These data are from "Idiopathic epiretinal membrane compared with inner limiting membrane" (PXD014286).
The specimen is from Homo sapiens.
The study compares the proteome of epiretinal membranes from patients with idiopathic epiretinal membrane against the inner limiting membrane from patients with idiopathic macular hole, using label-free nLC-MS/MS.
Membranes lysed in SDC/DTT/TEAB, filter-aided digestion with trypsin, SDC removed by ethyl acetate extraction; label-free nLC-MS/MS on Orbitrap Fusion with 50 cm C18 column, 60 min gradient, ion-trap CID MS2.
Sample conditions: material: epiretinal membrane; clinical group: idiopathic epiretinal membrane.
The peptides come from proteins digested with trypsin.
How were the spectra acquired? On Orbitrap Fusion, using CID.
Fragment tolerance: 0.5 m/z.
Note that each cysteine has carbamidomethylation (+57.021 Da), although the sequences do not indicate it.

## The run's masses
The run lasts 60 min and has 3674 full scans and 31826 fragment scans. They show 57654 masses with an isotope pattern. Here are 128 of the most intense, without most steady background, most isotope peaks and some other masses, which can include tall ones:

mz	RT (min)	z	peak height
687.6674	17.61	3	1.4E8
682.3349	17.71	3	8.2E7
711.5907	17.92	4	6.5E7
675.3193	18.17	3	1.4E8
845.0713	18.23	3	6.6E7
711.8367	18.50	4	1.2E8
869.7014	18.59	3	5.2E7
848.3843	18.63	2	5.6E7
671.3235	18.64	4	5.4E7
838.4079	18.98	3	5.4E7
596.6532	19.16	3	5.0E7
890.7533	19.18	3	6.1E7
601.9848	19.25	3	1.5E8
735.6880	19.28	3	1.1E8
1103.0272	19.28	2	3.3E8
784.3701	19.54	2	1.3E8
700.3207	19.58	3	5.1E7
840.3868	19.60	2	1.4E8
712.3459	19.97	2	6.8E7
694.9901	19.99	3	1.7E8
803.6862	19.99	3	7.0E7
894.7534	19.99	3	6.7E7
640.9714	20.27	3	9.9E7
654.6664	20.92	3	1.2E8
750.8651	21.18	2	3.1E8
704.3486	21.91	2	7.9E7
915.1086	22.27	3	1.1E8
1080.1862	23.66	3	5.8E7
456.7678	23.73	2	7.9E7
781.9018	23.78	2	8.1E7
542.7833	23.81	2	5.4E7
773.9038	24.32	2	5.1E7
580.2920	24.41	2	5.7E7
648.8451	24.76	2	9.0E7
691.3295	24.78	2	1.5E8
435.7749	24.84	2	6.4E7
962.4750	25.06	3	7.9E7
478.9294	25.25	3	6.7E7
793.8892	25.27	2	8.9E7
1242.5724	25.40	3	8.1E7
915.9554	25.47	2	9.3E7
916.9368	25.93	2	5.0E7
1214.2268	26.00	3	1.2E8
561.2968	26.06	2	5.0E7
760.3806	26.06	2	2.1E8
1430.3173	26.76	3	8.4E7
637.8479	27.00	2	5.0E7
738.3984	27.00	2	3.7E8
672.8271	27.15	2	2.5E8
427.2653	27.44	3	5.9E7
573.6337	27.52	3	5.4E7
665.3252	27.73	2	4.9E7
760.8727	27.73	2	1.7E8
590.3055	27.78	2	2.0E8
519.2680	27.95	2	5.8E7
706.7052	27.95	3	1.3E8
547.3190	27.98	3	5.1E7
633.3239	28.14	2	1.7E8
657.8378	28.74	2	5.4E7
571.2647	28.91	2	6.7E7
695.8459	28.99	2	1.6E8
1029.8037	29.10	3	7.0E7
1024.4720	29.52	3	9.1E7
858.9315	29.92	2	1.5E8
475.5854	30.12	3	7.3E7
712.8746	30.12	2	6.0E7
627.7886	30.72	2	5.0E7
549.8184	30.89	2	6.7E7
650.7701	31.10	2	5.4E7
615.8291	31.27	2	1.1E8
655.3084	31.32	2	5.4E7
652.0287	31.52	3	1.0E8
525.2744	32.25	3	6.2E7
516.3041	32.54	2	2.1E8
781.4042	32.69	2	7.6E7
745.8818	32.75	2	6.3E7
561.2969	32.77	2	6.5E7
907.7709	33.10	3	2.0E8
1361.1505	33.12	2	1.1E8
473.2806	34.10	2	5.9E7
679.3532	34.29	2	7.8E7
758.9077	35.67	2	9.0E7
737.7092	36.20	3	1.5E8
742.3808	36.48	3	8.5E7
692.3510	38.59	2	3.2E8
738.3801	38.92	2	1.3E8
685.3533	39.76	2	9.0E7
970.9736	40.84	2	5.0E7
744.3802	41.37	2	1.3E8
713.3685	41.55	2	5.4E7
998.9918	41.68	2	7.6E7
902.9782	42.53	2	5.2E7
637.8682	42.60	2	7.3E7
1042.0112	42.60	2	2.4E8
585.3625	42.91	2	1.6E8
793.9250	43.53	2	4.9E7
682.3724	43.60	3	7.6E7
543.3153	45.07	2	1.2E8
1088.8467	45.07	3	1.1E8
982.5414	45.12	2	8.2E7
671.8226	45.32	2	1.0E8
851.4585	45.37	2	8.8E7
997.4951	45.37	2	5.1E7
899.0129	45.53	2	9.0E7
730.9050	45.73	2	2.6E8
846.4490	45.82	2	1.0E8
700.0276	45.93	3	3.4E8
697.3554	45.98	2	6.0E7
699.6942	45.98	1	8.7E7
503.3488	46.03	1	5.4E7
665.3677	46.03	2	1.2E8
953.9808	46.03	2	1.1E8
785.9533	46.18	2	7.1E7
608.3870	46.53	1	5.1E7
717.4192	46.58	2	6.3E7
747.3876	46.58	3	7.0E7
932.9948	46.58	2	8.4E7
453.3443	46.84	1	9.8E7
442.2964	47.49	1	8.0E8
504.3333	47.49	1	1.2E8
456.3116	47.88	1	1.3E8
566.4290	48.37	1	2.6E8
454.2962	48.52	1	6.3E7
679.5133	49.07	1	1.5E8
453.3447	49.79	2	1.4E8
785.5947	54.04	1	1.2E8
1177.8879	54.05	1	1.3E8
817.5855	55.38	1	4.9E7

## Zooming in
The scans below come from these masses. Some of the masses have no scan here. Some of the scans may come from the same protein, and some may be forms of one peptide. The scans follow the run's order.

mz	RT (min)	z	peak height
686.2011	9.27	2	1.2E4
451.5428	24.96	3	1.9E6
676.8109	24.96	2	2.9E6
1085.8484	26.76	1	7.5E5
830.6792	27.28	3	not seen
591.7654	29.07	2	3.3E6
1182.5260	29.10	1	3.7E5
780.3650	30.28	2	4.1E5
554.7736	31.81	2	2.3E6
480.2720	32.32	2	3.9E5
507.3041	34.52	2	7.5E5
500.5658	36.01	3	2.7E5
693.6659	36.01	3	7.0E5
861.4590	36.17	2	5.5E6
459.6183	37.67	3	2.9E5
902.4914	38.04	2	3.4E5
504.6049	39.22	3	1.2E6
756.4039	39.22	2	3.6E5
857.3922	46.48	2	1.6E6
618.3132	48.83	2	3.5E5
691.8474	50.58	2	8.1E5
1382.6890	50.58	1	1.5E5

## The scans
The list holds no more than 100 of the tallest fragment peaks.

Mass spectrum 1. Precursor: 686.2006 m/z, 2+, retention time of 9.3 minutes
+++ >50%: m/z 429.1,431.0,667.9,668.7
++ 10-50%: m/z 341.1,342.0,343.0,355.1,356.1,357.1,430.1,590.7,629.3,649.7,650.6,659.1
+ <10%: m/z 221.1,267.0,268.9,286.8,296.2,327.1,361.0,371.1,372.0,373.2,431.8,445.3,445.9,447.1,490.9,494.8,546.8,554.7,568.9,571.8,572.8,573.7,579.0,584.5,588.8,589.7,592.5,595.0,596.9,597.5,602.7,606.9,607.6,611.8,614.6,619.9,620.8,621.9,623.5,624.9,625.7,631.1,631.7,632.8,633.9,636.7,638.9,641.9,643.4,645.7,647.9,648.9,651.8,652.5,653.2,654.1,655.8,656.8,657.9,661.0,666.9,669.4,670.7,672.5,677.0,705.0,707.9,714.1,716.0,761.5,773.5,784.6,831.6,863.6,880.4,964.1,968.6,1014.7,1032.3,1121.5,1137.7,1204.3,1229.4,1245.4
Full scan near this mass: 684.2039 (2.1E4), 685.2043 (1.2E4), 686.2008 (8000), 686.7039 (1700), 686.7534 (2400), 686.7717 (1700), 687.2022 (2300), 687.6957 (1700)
Interpreted peaks: -
Peptide: unknown

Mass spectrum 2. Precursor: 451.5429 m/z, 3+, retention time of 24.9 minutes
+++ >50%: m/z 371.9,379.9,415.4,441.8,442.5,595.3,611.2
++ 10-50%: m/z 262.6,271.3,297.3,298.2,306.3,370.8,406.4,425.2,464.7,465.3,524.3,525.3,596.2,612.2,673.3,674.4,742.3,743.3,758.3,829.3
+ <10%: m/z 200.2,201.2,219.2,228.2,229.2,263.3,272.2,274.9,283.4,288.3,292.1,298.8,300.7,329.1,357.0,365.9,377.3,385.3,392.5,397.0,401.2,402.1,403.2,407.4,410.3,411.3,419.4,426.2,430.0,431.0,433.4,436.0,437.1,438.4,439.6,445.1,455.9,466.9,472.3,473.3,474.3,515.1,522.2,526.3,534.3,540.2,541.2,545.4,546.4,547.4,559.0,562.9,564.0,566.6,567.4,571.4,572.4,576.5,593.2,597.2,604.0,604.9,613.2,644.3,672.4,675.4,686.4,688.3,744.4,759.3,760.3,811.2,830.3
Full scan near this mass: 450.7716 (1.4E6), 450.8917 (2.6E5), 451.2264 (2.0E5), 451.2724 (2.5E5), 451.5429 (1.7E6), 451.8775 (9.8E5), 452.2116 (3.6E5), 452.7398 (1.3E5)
Interpreted peaks: 262.6 y_4++; 297.3 b_6-H2O++; 306.3 b_6++; 370.8 b_7-H2O++; 371.9 y_6++; 379.9 b_7++; 406.4 b_8-H2O++; 415.4 b_8++; 425.2 y_3; 426.2 y_3 13C; 464.7 b_9++; 524.3 y_4; 525.3 y_4 13C; 540.2 b_5; 595.3 y_5; 596.2 y_5 13C; 611.2 b_6; 612.2 b_6 13C; 742.3 y_6; 743.3 y_6 13C; 758.3 b_7; 759.3 b_7 13C; 829.3 b_8; 830.3 b_8 13C
Peptide: DHGETAFAVYDK
Confidence: 99%
Runners-up: nothing close
Source protein: Tenascin (TNC, P24821)

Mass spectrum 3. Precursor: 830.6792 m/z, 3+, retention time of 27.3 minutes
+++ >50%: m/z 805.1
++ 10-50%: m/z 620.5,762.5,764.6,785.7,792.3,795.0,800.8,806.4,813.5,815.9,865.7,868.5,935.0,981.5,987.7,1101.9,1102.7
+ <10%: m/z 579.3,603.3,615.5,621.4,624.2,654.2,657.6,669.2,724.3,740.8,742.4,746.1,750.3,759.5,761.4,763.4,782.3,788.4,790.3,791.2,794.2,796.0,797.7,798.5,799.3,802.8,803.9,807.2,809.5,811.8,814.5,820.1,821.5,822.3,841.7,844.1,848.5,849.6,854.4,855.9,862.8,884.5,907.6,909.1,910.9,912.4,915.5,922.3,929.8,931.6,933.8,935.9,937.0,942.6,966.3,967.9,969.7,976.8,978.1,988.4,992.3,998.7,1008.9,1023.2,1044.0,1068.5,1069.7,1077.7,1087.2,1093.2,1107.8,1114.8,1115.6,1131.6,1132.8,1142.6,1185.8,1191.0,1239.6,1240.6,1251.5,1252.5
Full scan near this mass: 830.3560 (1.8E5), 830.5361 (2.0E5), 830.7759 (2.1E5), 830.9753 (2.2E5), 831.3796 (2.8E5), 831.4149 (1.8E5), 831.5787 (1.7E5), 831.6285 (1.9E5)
Interpreted peaks: 620.5 y_11++ or y_16+++; 669.2 y_6; 761.4 b_6; 782.3 y_7; 785.7 y_14++; 865.7 y_15++; 987.7 y_17++; 1044.0 y_18++; 1101.9 y_19++; 1142.6 y_10; 1239.6 y_11; 1251.5 b_10; 1252.5 b_10 13C
Peptide: CQDIDECSQDPSLCLPHGACK
Confidence: 90%
Runners-up: nothing close
Source protein: Latent-transforming growth factor beta-binding protein 3 (LTBP3, Q9NS15)

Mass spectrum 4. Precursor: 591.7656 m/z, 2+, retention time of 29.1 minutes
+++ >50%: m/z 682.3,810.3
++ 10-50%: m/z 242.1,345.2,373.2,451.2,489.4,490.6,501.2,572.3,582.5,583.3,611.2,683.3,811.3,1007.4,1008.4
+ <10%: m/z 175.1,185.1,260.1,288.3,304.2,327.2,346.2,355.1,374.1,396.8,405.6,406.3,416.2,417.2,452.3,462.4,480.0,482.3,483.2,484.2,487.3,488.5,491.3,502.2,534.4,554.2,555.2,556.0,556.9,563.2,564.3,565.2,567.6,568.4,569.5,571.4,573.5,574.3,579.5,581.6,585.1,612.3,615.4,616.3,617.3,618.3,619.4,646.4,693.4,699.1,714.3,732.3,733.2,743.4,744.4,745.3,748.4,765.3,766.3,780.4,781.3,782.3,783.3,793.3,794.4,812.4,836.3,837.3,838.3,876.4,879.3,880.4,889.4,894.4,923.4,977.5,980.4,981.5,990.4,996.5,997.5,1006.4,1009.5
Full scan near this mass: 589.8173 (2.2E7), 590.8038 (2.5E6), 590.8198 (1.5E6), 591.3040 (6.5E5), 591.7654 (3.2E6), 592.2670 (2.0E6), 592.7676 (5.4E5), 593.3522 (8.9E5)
Interpreted peaks: 185.1 b_2-H2O; 242.1 b_3-H2O; 260.1 b_3; 304.2 y_2; 345.2 a_4; 355.1 b_4-H2O; 373.2 b_4; 374.1 b_4 13C; 451.2 y_3; 452.3 y_3 13C; 483.2 b_5-H2O; 490.6 y_8++; 501.2 b_5; 502.2 b_5 13C; 554.2 b_6-H2O; 572.3 b_6; 582.5 p-H2O++; 611.2 y_4; 612.3 y_4 13C; 682.3 y_5; 683.3 y_5 13C; 714.3 b_7-H2O; 732.3 b_7; 733.2 b_7 13C; 793.3 y_6-NH3; 810.3 y_6; 811.3 y_6 13C; 879.3 b_8; 880.4 b_8 13C; 923.4 y_7; 990.4 b_9-H2O
Peptide: DSGIQACFER
Confidence: 99%
Runners-up: nothing close
Source protein: Guanine nucleotide-binding protein G(t) subunit alpha-1 (GNAT1, P11488)

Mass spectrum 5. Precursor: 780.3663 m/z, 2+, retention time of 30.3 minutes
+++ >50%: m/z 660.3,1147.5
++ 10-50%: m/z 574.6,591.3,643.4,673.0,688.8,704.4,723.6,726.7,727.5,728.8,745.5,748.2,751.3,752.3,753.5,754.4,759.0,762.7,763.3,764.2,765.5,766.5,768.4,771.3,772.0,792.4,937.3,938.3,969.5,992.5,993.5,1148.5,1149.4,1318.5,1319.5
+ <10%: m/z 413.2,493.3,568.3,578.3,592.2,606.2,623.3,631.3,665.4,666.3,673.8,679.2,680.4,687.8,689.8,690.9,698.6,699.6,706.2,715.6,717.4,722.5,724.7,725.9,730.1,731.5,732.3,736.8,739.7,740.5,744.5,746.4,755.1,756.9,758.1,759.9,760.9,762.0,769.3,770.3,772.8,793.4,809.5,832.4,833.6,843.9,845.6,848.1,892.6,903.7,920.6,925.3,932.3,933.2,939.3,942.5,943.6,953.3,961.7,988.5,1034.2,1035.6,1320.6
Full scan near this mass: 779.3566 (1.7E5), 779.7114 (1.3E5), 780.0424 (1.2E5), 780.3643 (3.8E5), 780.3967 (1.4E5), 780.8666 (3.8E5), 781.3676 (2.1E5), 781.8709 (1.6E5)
Interpreted peaks: 413.2 b_4; 493.3 b_5-NH3; 591.3 y_5; 592.2 y_5 13C; 606.2 b_6-NH3; 623.3 b_6; 631.3 y_10++; 751.3 y_6; 752.3 y_6 13C; 771.3 p-H2O++; 792.4 b_7-NH3; 793.4 b_7-NH3 13C; 809.5 b_7; 937.3 y_7; 938.3 y_7 13C; 969.5 b_8; 1147.5 y_9; 1148.5 y_9 13C; 1318.5 y_11; 1319.5 y_11 13C
Peptide: LQGNPLWCGCQAR
Confidence: 99%
Runners-up: nothing close
Source protein: Chondroadherin-like protein (CHADL, Q6NUI6)

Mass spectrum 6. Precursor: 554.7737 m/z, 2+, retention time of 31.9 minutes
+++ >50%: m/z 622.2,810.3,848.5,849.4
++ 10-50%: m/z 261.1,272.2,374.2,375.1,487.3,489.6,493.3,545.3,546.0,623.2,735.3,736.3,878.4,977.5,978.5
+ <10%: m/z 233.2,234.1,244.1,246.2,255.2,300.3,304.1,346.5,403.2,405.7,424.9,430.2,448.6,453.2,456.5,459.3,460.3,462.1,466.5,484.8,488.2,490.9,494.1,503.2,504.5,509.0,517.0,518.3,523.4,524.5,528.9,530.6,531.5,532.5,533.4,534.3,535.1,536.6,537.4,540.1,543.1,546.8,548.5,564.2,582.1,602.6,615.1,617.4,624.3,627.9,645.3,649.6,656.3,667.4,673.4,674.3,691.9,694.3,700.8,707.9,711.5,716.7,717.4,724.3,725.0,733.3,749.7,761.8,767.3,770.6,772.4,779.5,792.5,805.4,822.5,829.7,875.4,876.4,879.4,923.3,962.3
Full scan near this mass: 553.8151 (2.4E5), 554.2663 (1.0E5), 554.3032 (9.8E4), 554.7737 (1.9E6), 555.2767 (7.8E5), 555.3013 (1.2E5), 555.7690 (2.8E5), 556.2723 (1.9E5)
Interpreted peaks: 233.2 a_2; 261.1 b_2; 374.2 b_3; 487.3 b_4; 489.6 y_8++; 493.3 y_4; 546.0 p-H2O++; 622.2 y_5; 623.2 y_5 13C; 717.4 y_6-H2O; 735.3 y_6; 736.3 y_6 13C; 848.5 y_7; 875.4 b_7; 977.5 y_8; 978.5 y_8 13C
Peptide: MELLECVSK
Confidence: 99%
Runners-up: nothing close
Source protein: Retinoschisin (RS1, O15537)

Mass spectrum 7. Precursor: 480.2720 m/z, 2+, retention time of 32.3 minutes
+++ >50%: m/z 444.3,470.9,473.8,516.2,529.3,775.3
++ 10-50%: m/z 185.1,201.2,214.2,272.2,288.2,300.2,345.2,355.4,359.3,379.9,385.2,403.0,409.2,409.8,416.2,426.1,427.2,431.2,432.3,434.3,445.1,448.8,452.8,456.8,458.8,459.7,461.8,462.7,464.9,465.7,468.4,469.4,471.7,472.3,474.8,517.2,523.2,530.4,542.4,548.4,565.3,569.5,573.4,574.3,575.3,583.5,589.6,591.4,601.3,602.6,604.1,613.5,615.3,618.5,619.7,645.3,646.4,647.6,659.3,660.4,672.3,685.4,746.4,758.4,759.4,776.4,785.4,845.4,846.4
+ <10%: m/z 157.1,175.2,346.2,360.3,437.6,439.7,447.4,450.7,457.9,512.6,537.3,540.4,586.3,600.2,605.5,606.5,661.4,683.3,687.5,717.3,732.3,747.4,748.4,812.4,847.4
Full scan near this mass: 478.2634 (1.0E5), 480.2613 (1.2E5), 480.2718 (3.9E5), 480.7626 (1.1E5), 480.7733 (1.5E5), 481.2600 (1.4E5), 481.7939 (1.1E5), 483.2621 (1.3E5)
Interpreted peaks: 157.1 a_2 or y_1-H2O; 175.2 y_1; 185.1 b_2; 272.2 a_3; 288.2 y_2; 300.2 b_3; 359.3 y_3; 360.3 y_3 13C; 431.2 b_4; 472.3 y_4; 529.3 y_5; 530.4 y_5 13C; 601.3 b_6; 660.4 y_6; 661.4 y_6 13C; 672.3 b_7; 775.3 y_7; 776.4 y_7 13C; 785.4 b_8; 846.4 y_8; 847.4 y_8 13C
Peptide: LADMGIAIR
Confidence: 98%
Runners-up: nothing close
Source protein: RNA-splicing ligase RtcB homolog (RTCB, Q9Y3I0)

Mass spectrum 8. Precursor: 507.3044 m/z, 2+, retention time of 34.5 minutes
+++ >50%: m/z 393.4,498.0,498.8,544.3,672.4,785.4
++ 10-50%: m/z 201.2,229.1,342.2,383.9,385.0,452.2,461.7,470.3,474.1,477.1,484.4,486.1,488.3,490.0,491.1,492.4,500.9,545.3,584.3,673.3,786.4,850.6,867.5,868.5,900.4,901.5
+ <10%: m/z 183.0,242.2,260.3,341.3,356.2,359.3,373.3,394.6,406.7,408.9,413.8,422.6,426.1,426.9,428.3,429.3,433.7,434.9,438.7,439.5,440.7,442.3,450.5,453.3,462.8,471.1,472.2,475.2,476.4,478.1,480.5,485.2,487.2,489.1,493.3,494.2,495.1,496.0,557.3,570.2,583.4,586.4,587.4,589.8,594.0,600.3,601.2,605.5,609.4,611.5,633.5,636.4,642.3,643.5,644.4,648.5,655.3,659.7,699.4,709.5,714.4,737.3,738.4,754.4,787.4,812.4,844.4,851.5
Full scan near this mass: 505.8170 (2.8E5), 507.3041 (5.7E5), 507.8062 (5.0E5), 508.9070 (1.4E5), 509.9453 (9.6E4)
Interpreted peaks: 201.2 a_2; 229.1 b_2; 242.2 y_2-H2O; 260.3 y_2; 342.2 b_3; 373.3 y_3; 393.4 y_7++; 452.2 b_4-H2O; 470.3 b_4; 471.1 b_4 13C; 498.0 p-H2O++; 544.3 y_5; 545.3 y_5 13C; 655.3 y_6-NH3; 672.4 y_6; 673.3 y_6 13C; 754.4 b_7; 785.4 y_7; 786.4 y_7 13C; 867.5 b_8; 900.4 y_8; 901.5 y_8 13C
Peptide: LDLQGNLLK
Confidence: 99%
Runners-up: nothing close
Source protein: Chondroadherin-like protein (CHADL, Q6NUI6)

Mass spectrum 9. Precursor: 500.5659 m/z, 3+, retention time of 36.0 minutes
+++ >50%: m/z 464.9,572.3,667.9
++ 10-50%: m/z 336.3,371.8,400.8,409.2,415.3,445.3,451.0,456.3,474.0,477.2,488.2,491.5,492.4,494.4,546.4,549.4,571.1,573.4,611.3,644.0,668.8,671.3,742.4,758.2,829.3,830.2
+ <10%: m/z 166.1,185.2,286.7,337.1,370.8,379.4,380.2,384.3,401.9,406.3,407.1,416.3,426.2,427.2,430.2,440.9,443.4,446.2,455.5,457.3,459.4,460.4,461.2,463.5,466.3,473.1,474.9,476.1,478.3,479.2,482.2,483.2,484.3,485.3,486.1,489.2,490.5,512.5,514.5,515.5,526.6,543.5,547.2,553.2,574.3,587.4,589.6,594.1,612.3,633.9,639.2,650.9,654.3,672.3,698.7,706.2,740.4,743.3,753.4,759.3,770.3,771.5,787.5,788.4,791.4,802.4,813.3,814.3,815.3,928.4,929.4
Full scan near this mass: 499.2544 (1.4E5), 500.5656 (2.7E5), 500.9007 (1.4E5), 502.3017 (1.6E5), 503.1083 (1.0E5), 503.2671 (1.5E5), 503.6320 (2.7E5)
Relative to scan 2, the neutral mass is about 147.07 Da heavier. The peaks in common include scan 2's b_6, b_7, b_8, b_8++ and b_9++. Shifted by that mass, divided by the ion's charge: scan 2's y_3 to 572.3 (y_4 here), y_4 to 671.3 (y_5 here), y_4++ to 336.3 (y_5++ here), y_5 to 742.4 (y_6 here), y_6++ to 445.3 (y_7++ here).
Interpreted peaks: 166.1 y_1; 336.3 y_5++; 371.8 y_6++; 409.2 y_3; 415.3 b_8++; 445.3 y_7++; 464.9 b_9++; 546.4 b_10++; 572.3 y_4; 573.4 y_4 13C; 611.3 b_6; 612.3 b_6 13C; 654.3 y_5-NH3; 667.9 b_12++; 671.3 y_5; 672.3 y_5 13C; 742.4 y_6; 743.3 y_6 13C; 758.2 b_7; 829.3 b_8; 830.2 b_8 13C; 928.4 b_9; 929.4 b_9 13C
Peptide: DHGETAFAVYDKF
Confidence: 99%
Runners-up: nothing close
Source protein: Tenascin (TNC, P24821)

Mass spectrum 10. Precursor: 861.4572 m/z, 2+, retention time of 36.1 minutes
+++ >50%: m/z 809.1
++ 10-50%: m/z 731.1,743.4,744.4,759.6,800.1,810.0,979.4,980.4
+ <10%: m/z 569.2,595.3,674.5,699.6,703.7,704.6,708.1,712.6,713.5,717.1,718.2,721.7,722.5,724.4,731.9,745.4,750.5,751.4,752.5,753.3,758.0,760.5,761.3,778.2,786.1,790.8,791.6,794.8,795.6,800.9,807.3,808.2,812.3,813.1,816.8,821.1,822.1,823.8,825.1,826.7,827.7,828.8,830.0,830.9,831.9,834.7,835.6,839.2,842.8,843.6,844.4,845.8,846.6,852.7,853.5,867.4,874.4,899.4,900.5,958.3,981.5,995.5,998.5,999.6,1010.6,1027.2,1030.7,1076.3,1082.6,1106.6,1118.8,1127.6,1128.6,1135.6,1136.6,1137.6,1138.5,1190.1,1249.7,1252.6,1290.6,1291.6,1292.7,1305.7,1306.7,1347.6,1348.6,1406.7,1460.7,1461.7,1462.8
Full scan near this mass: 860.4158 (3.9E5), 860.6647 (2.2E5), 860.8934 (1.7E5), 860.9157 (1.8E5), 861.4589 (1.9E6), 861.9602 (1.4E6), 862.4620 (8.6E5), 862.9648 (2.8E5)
Interpreted peaks: 595.3 y_6; 731.1 b_14++; 743.4 b_7; 744.4 b_7 13C; 759.6 b_15++; 800.1 b_16-H2O++; 807.3 y_8-H2O; 808.2 y_8-H2O 13C; 809.1 b_16++; 979.4 y_10; 980.4 y_10 13C; 998.5 b_10; 999.6 b_10 13C; 1127.6 b_11; 1128.6 b_11 13C; 1135.6 y_11; 1136.6 y_11 13C; 1290.6 b_12; 1305.7 y_13; 1306.7 y_13 13C; 1347.6 b_13; 1460.7 b_14; 1461.7 b_14 13C
Peptide: TTLTGLRPGTEYGIGVS
Confidence: 99%
Runners-up: nothing close
Source protein: Tenascin (TNC, P24821)

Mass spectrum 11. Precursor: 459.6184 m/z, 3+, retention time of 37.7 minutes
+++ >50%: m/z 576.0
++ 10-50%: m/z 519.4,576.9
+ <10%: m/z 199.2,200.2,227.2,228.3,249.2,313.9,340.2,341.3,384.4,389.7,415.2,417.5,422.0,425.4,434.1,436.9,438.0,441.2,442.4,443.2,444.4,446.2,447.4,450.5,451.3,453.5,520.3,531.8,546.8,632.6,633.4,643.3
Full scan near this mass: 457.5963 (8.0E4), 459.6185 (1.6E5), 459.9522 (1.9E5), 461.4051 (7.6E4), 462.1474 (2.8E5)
Interpreted peaks: 199.2 a_2; 227.2 b_2; 384.4 y_10+++; 519.4 y_9++; 576.0 y_10++; 632.6 y_11++
Peptide: LLLLNLASNHLR
Confidence: 99%
Runners-up: nothing close
Source protein: Chondroadherin-like protein (CHADL, Q6NUI6)

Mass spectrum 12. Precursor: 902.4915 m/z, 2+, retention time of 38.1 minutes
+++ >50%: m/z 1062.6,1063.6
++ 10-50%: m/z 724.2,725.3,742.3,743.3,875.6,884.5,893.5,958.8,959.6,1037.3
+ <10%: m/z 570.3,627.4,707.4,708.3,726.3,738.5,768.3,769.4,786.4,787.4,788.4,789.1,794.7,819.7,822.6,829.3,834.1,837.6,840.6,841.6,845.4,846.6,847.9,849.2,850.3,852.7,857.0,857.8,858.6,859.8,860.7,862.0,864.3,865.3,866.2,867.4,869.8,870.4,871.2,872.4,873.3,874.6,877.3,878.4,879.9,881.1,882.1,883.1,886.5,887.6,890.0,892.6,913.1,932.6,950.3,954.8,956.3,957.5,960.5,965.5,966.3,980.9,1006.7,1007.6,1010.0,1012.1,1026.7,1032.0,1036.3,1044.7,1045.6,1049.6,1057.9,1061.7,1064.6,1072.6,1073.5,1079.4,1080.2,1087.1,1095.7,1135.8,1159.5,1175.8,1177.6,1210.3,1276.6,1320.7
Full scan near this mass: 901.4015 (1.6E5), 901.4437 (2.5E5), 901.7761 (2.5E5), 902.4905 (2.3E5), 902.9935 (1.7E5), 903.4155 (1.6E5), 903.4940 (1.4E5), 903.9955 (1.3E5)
Interpreted peaks: 570.3 y_5; 627.4 y_6; 724.2 b_7-H2O; 725.3 b_7-NH3; 726.3 b_7-NH3 13C; 742.3 b_7; 743.3 b_7 13C; 893.5 p-H2O++; 965.5 y_9; 1049.6 b_10; 1062.6 y_10; 1063.6 y_10 13C; 1175.8 y_11; 1177.6 b_11; 1276.6 y_12
Peptide: GNQLDTLPPLQGPGQLR
Confidence: 90%
Runners-up: nothing close
Source protein: Chondroadherin-like protein (CHADL, Q6NUI6)

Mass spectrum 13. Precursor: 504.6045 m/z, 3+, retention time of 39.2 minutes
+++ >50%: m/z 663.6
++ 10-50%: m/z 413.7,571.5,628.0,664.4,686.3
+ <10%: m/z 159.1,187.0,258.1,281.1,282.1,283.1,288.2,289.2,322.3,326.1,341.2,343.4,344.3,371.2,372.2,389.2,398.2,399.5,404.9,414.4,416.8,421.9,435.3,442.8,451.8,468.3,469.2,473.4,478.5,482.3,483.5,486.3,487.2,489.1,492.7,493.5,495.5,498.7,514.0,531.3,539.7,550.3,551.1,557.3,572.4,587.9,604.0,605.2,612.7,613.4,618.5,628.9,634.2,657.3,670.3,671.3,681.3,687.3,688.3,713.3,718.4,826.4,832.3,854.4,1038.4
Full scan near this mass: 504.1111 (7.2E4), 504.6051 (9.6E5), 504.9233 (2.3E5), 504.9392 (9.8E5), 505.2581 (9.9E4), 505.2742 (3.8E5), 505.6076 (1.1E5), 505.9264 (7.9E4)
Interpreted peaks: 187.0 b_2; 258.1 b_3; 288.2 y_2; 371.2 b_4; 372.2 b_4 13C; 413.7 b_8++; 421.9 y_6++; 478.5 y_7++; 486.3 b_5; 514.0 y_8++; 571.5 y_9++; 612.7 b_11++; 628.0 y_10++; 663.6 y_11++; 670.3 b_7; 671.3 b_7 13C; 686.3 y_5; 687.3 y_5 13C; 826.4 b_8
Peptide: GEALDALRPWDLR
Confidence: 99%
Runners-up: nothing close
Source protein: Chondroadherin-like protein (CHADL, Q6NUI6)

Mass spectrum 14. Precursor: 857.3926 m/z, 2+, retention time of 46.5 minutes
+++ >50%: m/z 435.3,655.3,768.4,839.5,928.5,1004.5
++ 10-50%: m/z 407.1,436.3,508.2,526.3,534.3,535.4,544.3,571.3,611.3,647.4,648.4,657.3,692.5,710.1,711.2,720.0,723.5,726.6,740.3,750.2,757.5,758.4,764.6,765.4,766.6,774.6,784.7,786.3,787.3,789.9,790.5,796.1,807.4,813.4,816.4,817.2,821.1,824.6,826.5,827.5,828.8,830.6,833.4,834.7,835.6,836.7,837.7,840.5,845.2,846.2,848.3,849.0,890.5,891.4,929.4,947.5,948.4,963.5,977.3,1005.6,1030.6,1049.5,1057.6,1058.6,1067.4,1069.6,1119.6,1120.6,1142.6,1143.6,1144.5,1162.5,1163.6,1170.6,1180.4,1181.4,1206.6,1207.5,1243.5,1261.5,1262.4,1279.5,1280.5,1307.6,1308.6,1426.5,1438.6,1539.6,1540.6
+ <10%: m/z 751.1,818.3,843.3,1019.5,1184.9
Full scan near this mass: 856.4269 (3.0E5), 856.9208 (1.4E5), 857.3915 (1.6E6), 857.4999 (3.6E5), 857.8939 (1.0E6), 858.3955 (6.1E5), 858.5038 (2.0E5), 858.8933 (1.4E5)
Interpreted peaks: 407.1 b_3; 435.3 y_3; 436.3 y_3 13C; 508.2 b_4; 534.3 y_4; 535.4 y_4 13C; 647.4 y_5; 648.4 y_5 13C; 710.1 b_6; 711.2 b_6 13C; 720.0 y_13++; 833.4 y_6; 848.3 p-H2O++; 890.5 y_7; 891.4 y_7 13C; 947.5 y_8; 948.4 y_8 13C; 1004.5 y_9; 1005.6 y_9 13C; 1067.4 b_10; 1119.6 y_10; 1120.6 y_10 13C; 1162.5 b_11-H2O; 1163.6 b_11-H2O 13C; 1180.4 b_11; 1181.4 b_11 13C; 1206.6 y_11; 1207.5 y_11 13C; 1261.5 b_12-H2O; 1262.4 b_12-H2O 13C; 1279.5 b_12; 1280.5 b_12 13C; 1307.6 y_12; 1308.6 y_12 13C; 1426.5 b_13; 1438.6 y_13; 1539.6 b_14; 1540.6 b_14 13C
Peptide: CDMTSDGGGWIVFLR
Confidence: 99%
Runners-up: nothing close
Source protein: Tenascin (TNC, P24821)

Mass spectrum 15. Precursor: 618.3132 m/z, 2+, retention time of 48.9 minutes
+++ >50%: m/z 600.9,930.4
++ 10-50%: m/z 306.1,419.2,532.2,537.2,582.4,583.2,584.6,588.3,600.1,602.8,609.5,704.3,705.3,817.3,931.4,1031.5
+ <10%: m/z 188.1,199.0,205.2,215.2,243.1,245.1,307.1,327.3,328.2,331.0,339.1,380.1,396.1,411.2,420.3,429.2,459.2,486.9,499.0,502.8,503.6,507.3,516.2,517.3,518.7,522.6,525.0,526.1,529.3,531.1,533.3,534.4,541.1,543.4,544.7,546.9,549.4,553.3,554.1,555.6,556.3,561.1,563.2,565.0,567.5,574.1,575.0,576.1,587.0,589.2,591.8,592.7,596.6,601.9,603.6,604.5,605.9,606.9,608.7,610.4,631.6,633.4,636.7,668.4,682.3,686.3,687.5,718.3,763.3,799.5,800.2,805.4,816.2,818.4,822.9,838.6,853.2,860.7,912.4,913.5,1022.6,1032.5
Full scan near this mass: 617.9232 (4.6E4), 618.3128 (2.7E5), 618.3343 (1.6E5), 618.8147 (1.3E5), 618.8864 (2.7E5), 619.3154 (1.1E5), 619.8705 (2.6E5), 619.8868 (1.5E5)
Interpreted peaks: 306.1 y_2; 419.2 y_3; 420.3 y_3 13C; 532.2 b_5 or y_4; 609.5 p-H2O++; 704.3 b_7 or y_6; 805.4 y_7; 817.3 b_8; 818.4 b_8 13C; 912.4 b_9-H2O; 913.5 b_9-H2O 13C; 930.4 b_9; 931.4 b_9 13C; 1031.5 b_10; 1032.5 b_10 13C
Peptide: DVTDTTALITW
Confidence: 99%
Runners-up: nothing close
Source protein: Tenascin (TNC, P24821)

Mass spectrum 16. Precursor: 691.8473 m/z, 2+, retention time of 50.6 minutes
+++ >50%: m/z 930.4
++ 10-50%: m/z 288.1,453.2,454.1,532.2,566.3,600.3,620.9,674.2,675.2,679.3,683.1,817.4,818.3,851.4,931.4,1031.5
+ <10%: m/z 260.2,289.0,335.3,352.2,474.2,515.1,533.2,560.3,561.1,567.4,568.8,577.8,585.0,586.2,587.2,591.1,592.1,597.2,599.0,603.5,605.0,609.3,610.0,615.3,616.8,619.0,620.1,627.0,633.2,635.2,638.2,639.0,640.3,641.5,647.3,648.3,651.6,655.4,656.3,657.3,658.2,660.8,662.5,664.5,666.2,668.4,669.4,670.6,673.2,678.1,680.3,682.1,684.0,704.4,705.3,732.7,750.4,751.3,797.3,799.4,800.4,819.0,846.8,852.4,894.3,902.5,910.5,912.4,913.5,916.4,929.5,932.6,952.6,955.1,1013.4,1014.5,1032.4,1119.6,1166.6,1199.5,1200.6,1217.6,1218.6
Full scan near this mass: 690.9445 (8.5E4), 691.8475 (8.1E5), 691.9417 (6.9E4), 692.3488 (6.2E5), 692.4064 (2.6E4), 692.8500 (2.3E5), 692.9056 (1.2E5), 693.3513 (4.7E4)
Against scan 15, this peptide measures about 147.07 Da heavier. Shared peaks include scan 15's b_8, b_9 and b_10. Moved by the same mass: that scan's y_2 to 453.2 (y_3 here), y_3 to 566.3 (y_4 here), y_7 to 952.6 (y_8 here).
Interpreted peaks: 288.1 a_3; 352.2 y_2; 453.2 y_3; 454.1 y_3 13C; 532.2 b_5; 533.2 b_5 13C; 566.3 y_4; 567.4 y_4 13C; 615.3 b_6-H2O; 633.2 b_6; 679.3 y_5; 680.3 y_5 13C; 683.1 p-H2O++; 704.4 b_7; 705.3 b_7 13C; 750.4 y_6; 799.4 b_8-H2O; 800.4 b_8-H2O 13C; 817.4 b_8; 818.3 b_8 13C; 851.4 y_7; 912.4 b_9-H2O; 913.5 b_9-H2O 13C; 930.4 b_9; 931.4 b_9 13C; 952.6 y_8; 1013.4 b_10-H2O; 1014.5 b_10-H2O 13C; 1031.5 b_10; 1032.4 b_10 13C; 1199.5 b_11-H2O; 1200.6 b_11-H2O 13C; 1217.6 b_11; 1218.6 b_11 13C
Peptide: DVTDTTALITWF
Confidence: 99%
Runners-up: nothing close
Source protein: Tenascin (TNC, P24821)

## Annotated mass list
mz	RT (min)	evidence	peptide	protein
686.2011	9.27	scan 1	unknown	-
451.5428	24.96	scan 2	DHGETAFAVYDK	TNC
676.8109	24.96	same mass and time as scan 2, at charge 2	DHGETAFAVYDK	TNC
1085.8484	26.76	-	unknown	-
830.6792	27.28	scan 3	CQDIDECSQDPSLCLPHGACK	LTBP3
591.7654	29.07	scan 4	DSGIQACFER	GNAT1
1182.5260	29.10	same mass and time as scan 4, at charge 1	DSGIQACFER	GNAT1
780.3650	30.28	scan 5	LQGNPLWCGCQAR	CHADL
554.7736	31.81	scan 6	MELLECVSK	RS1
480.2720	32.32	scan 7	LADMGIAIR	RTCB
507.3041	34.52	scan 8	LDLQGNLLK	CHADL
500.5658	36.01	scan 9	DHGETAFAVYDKF	TNC
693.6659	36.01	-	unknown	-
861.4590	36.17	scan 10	TTLTGLRPGTEYGIGVS	TNC
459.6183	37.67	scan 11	LLLLNLASNHLR	CHADL
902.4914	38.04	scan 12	GNQLDTLPPLQGPGQLR	CHADL
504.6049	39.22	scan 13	GEALDALRPWDLR	CHADL
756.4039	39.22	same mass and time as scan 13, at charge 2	GEALDALRPWDLR	CHADL
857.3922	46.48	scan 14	CDMTSDGGGWIVFLR	TNC
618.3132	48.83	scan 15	DVTDTTALITW	TNC
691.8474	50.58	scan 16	DVTDTTALITWF	TNC
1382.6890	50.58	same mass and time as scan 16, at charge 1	DVTDTTALITWF	TNC

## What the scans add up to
- Scans 2, 9, 10, 14, 15 and 16: 6 peptides of Tenascin (TNC, P24821). These scans cover residues 813-824, 950-966, 2014-2028 and 2078-2090 of its 2201 residues.
- Scans 5, 8, 11, 12 and 13: 5 peptides of Chondroadherin-like protein (CHADL, Q6NUI6). These scans cover residues 67-75, 112-123, 287-303, 307-319 and 344-356 of its 762 residues.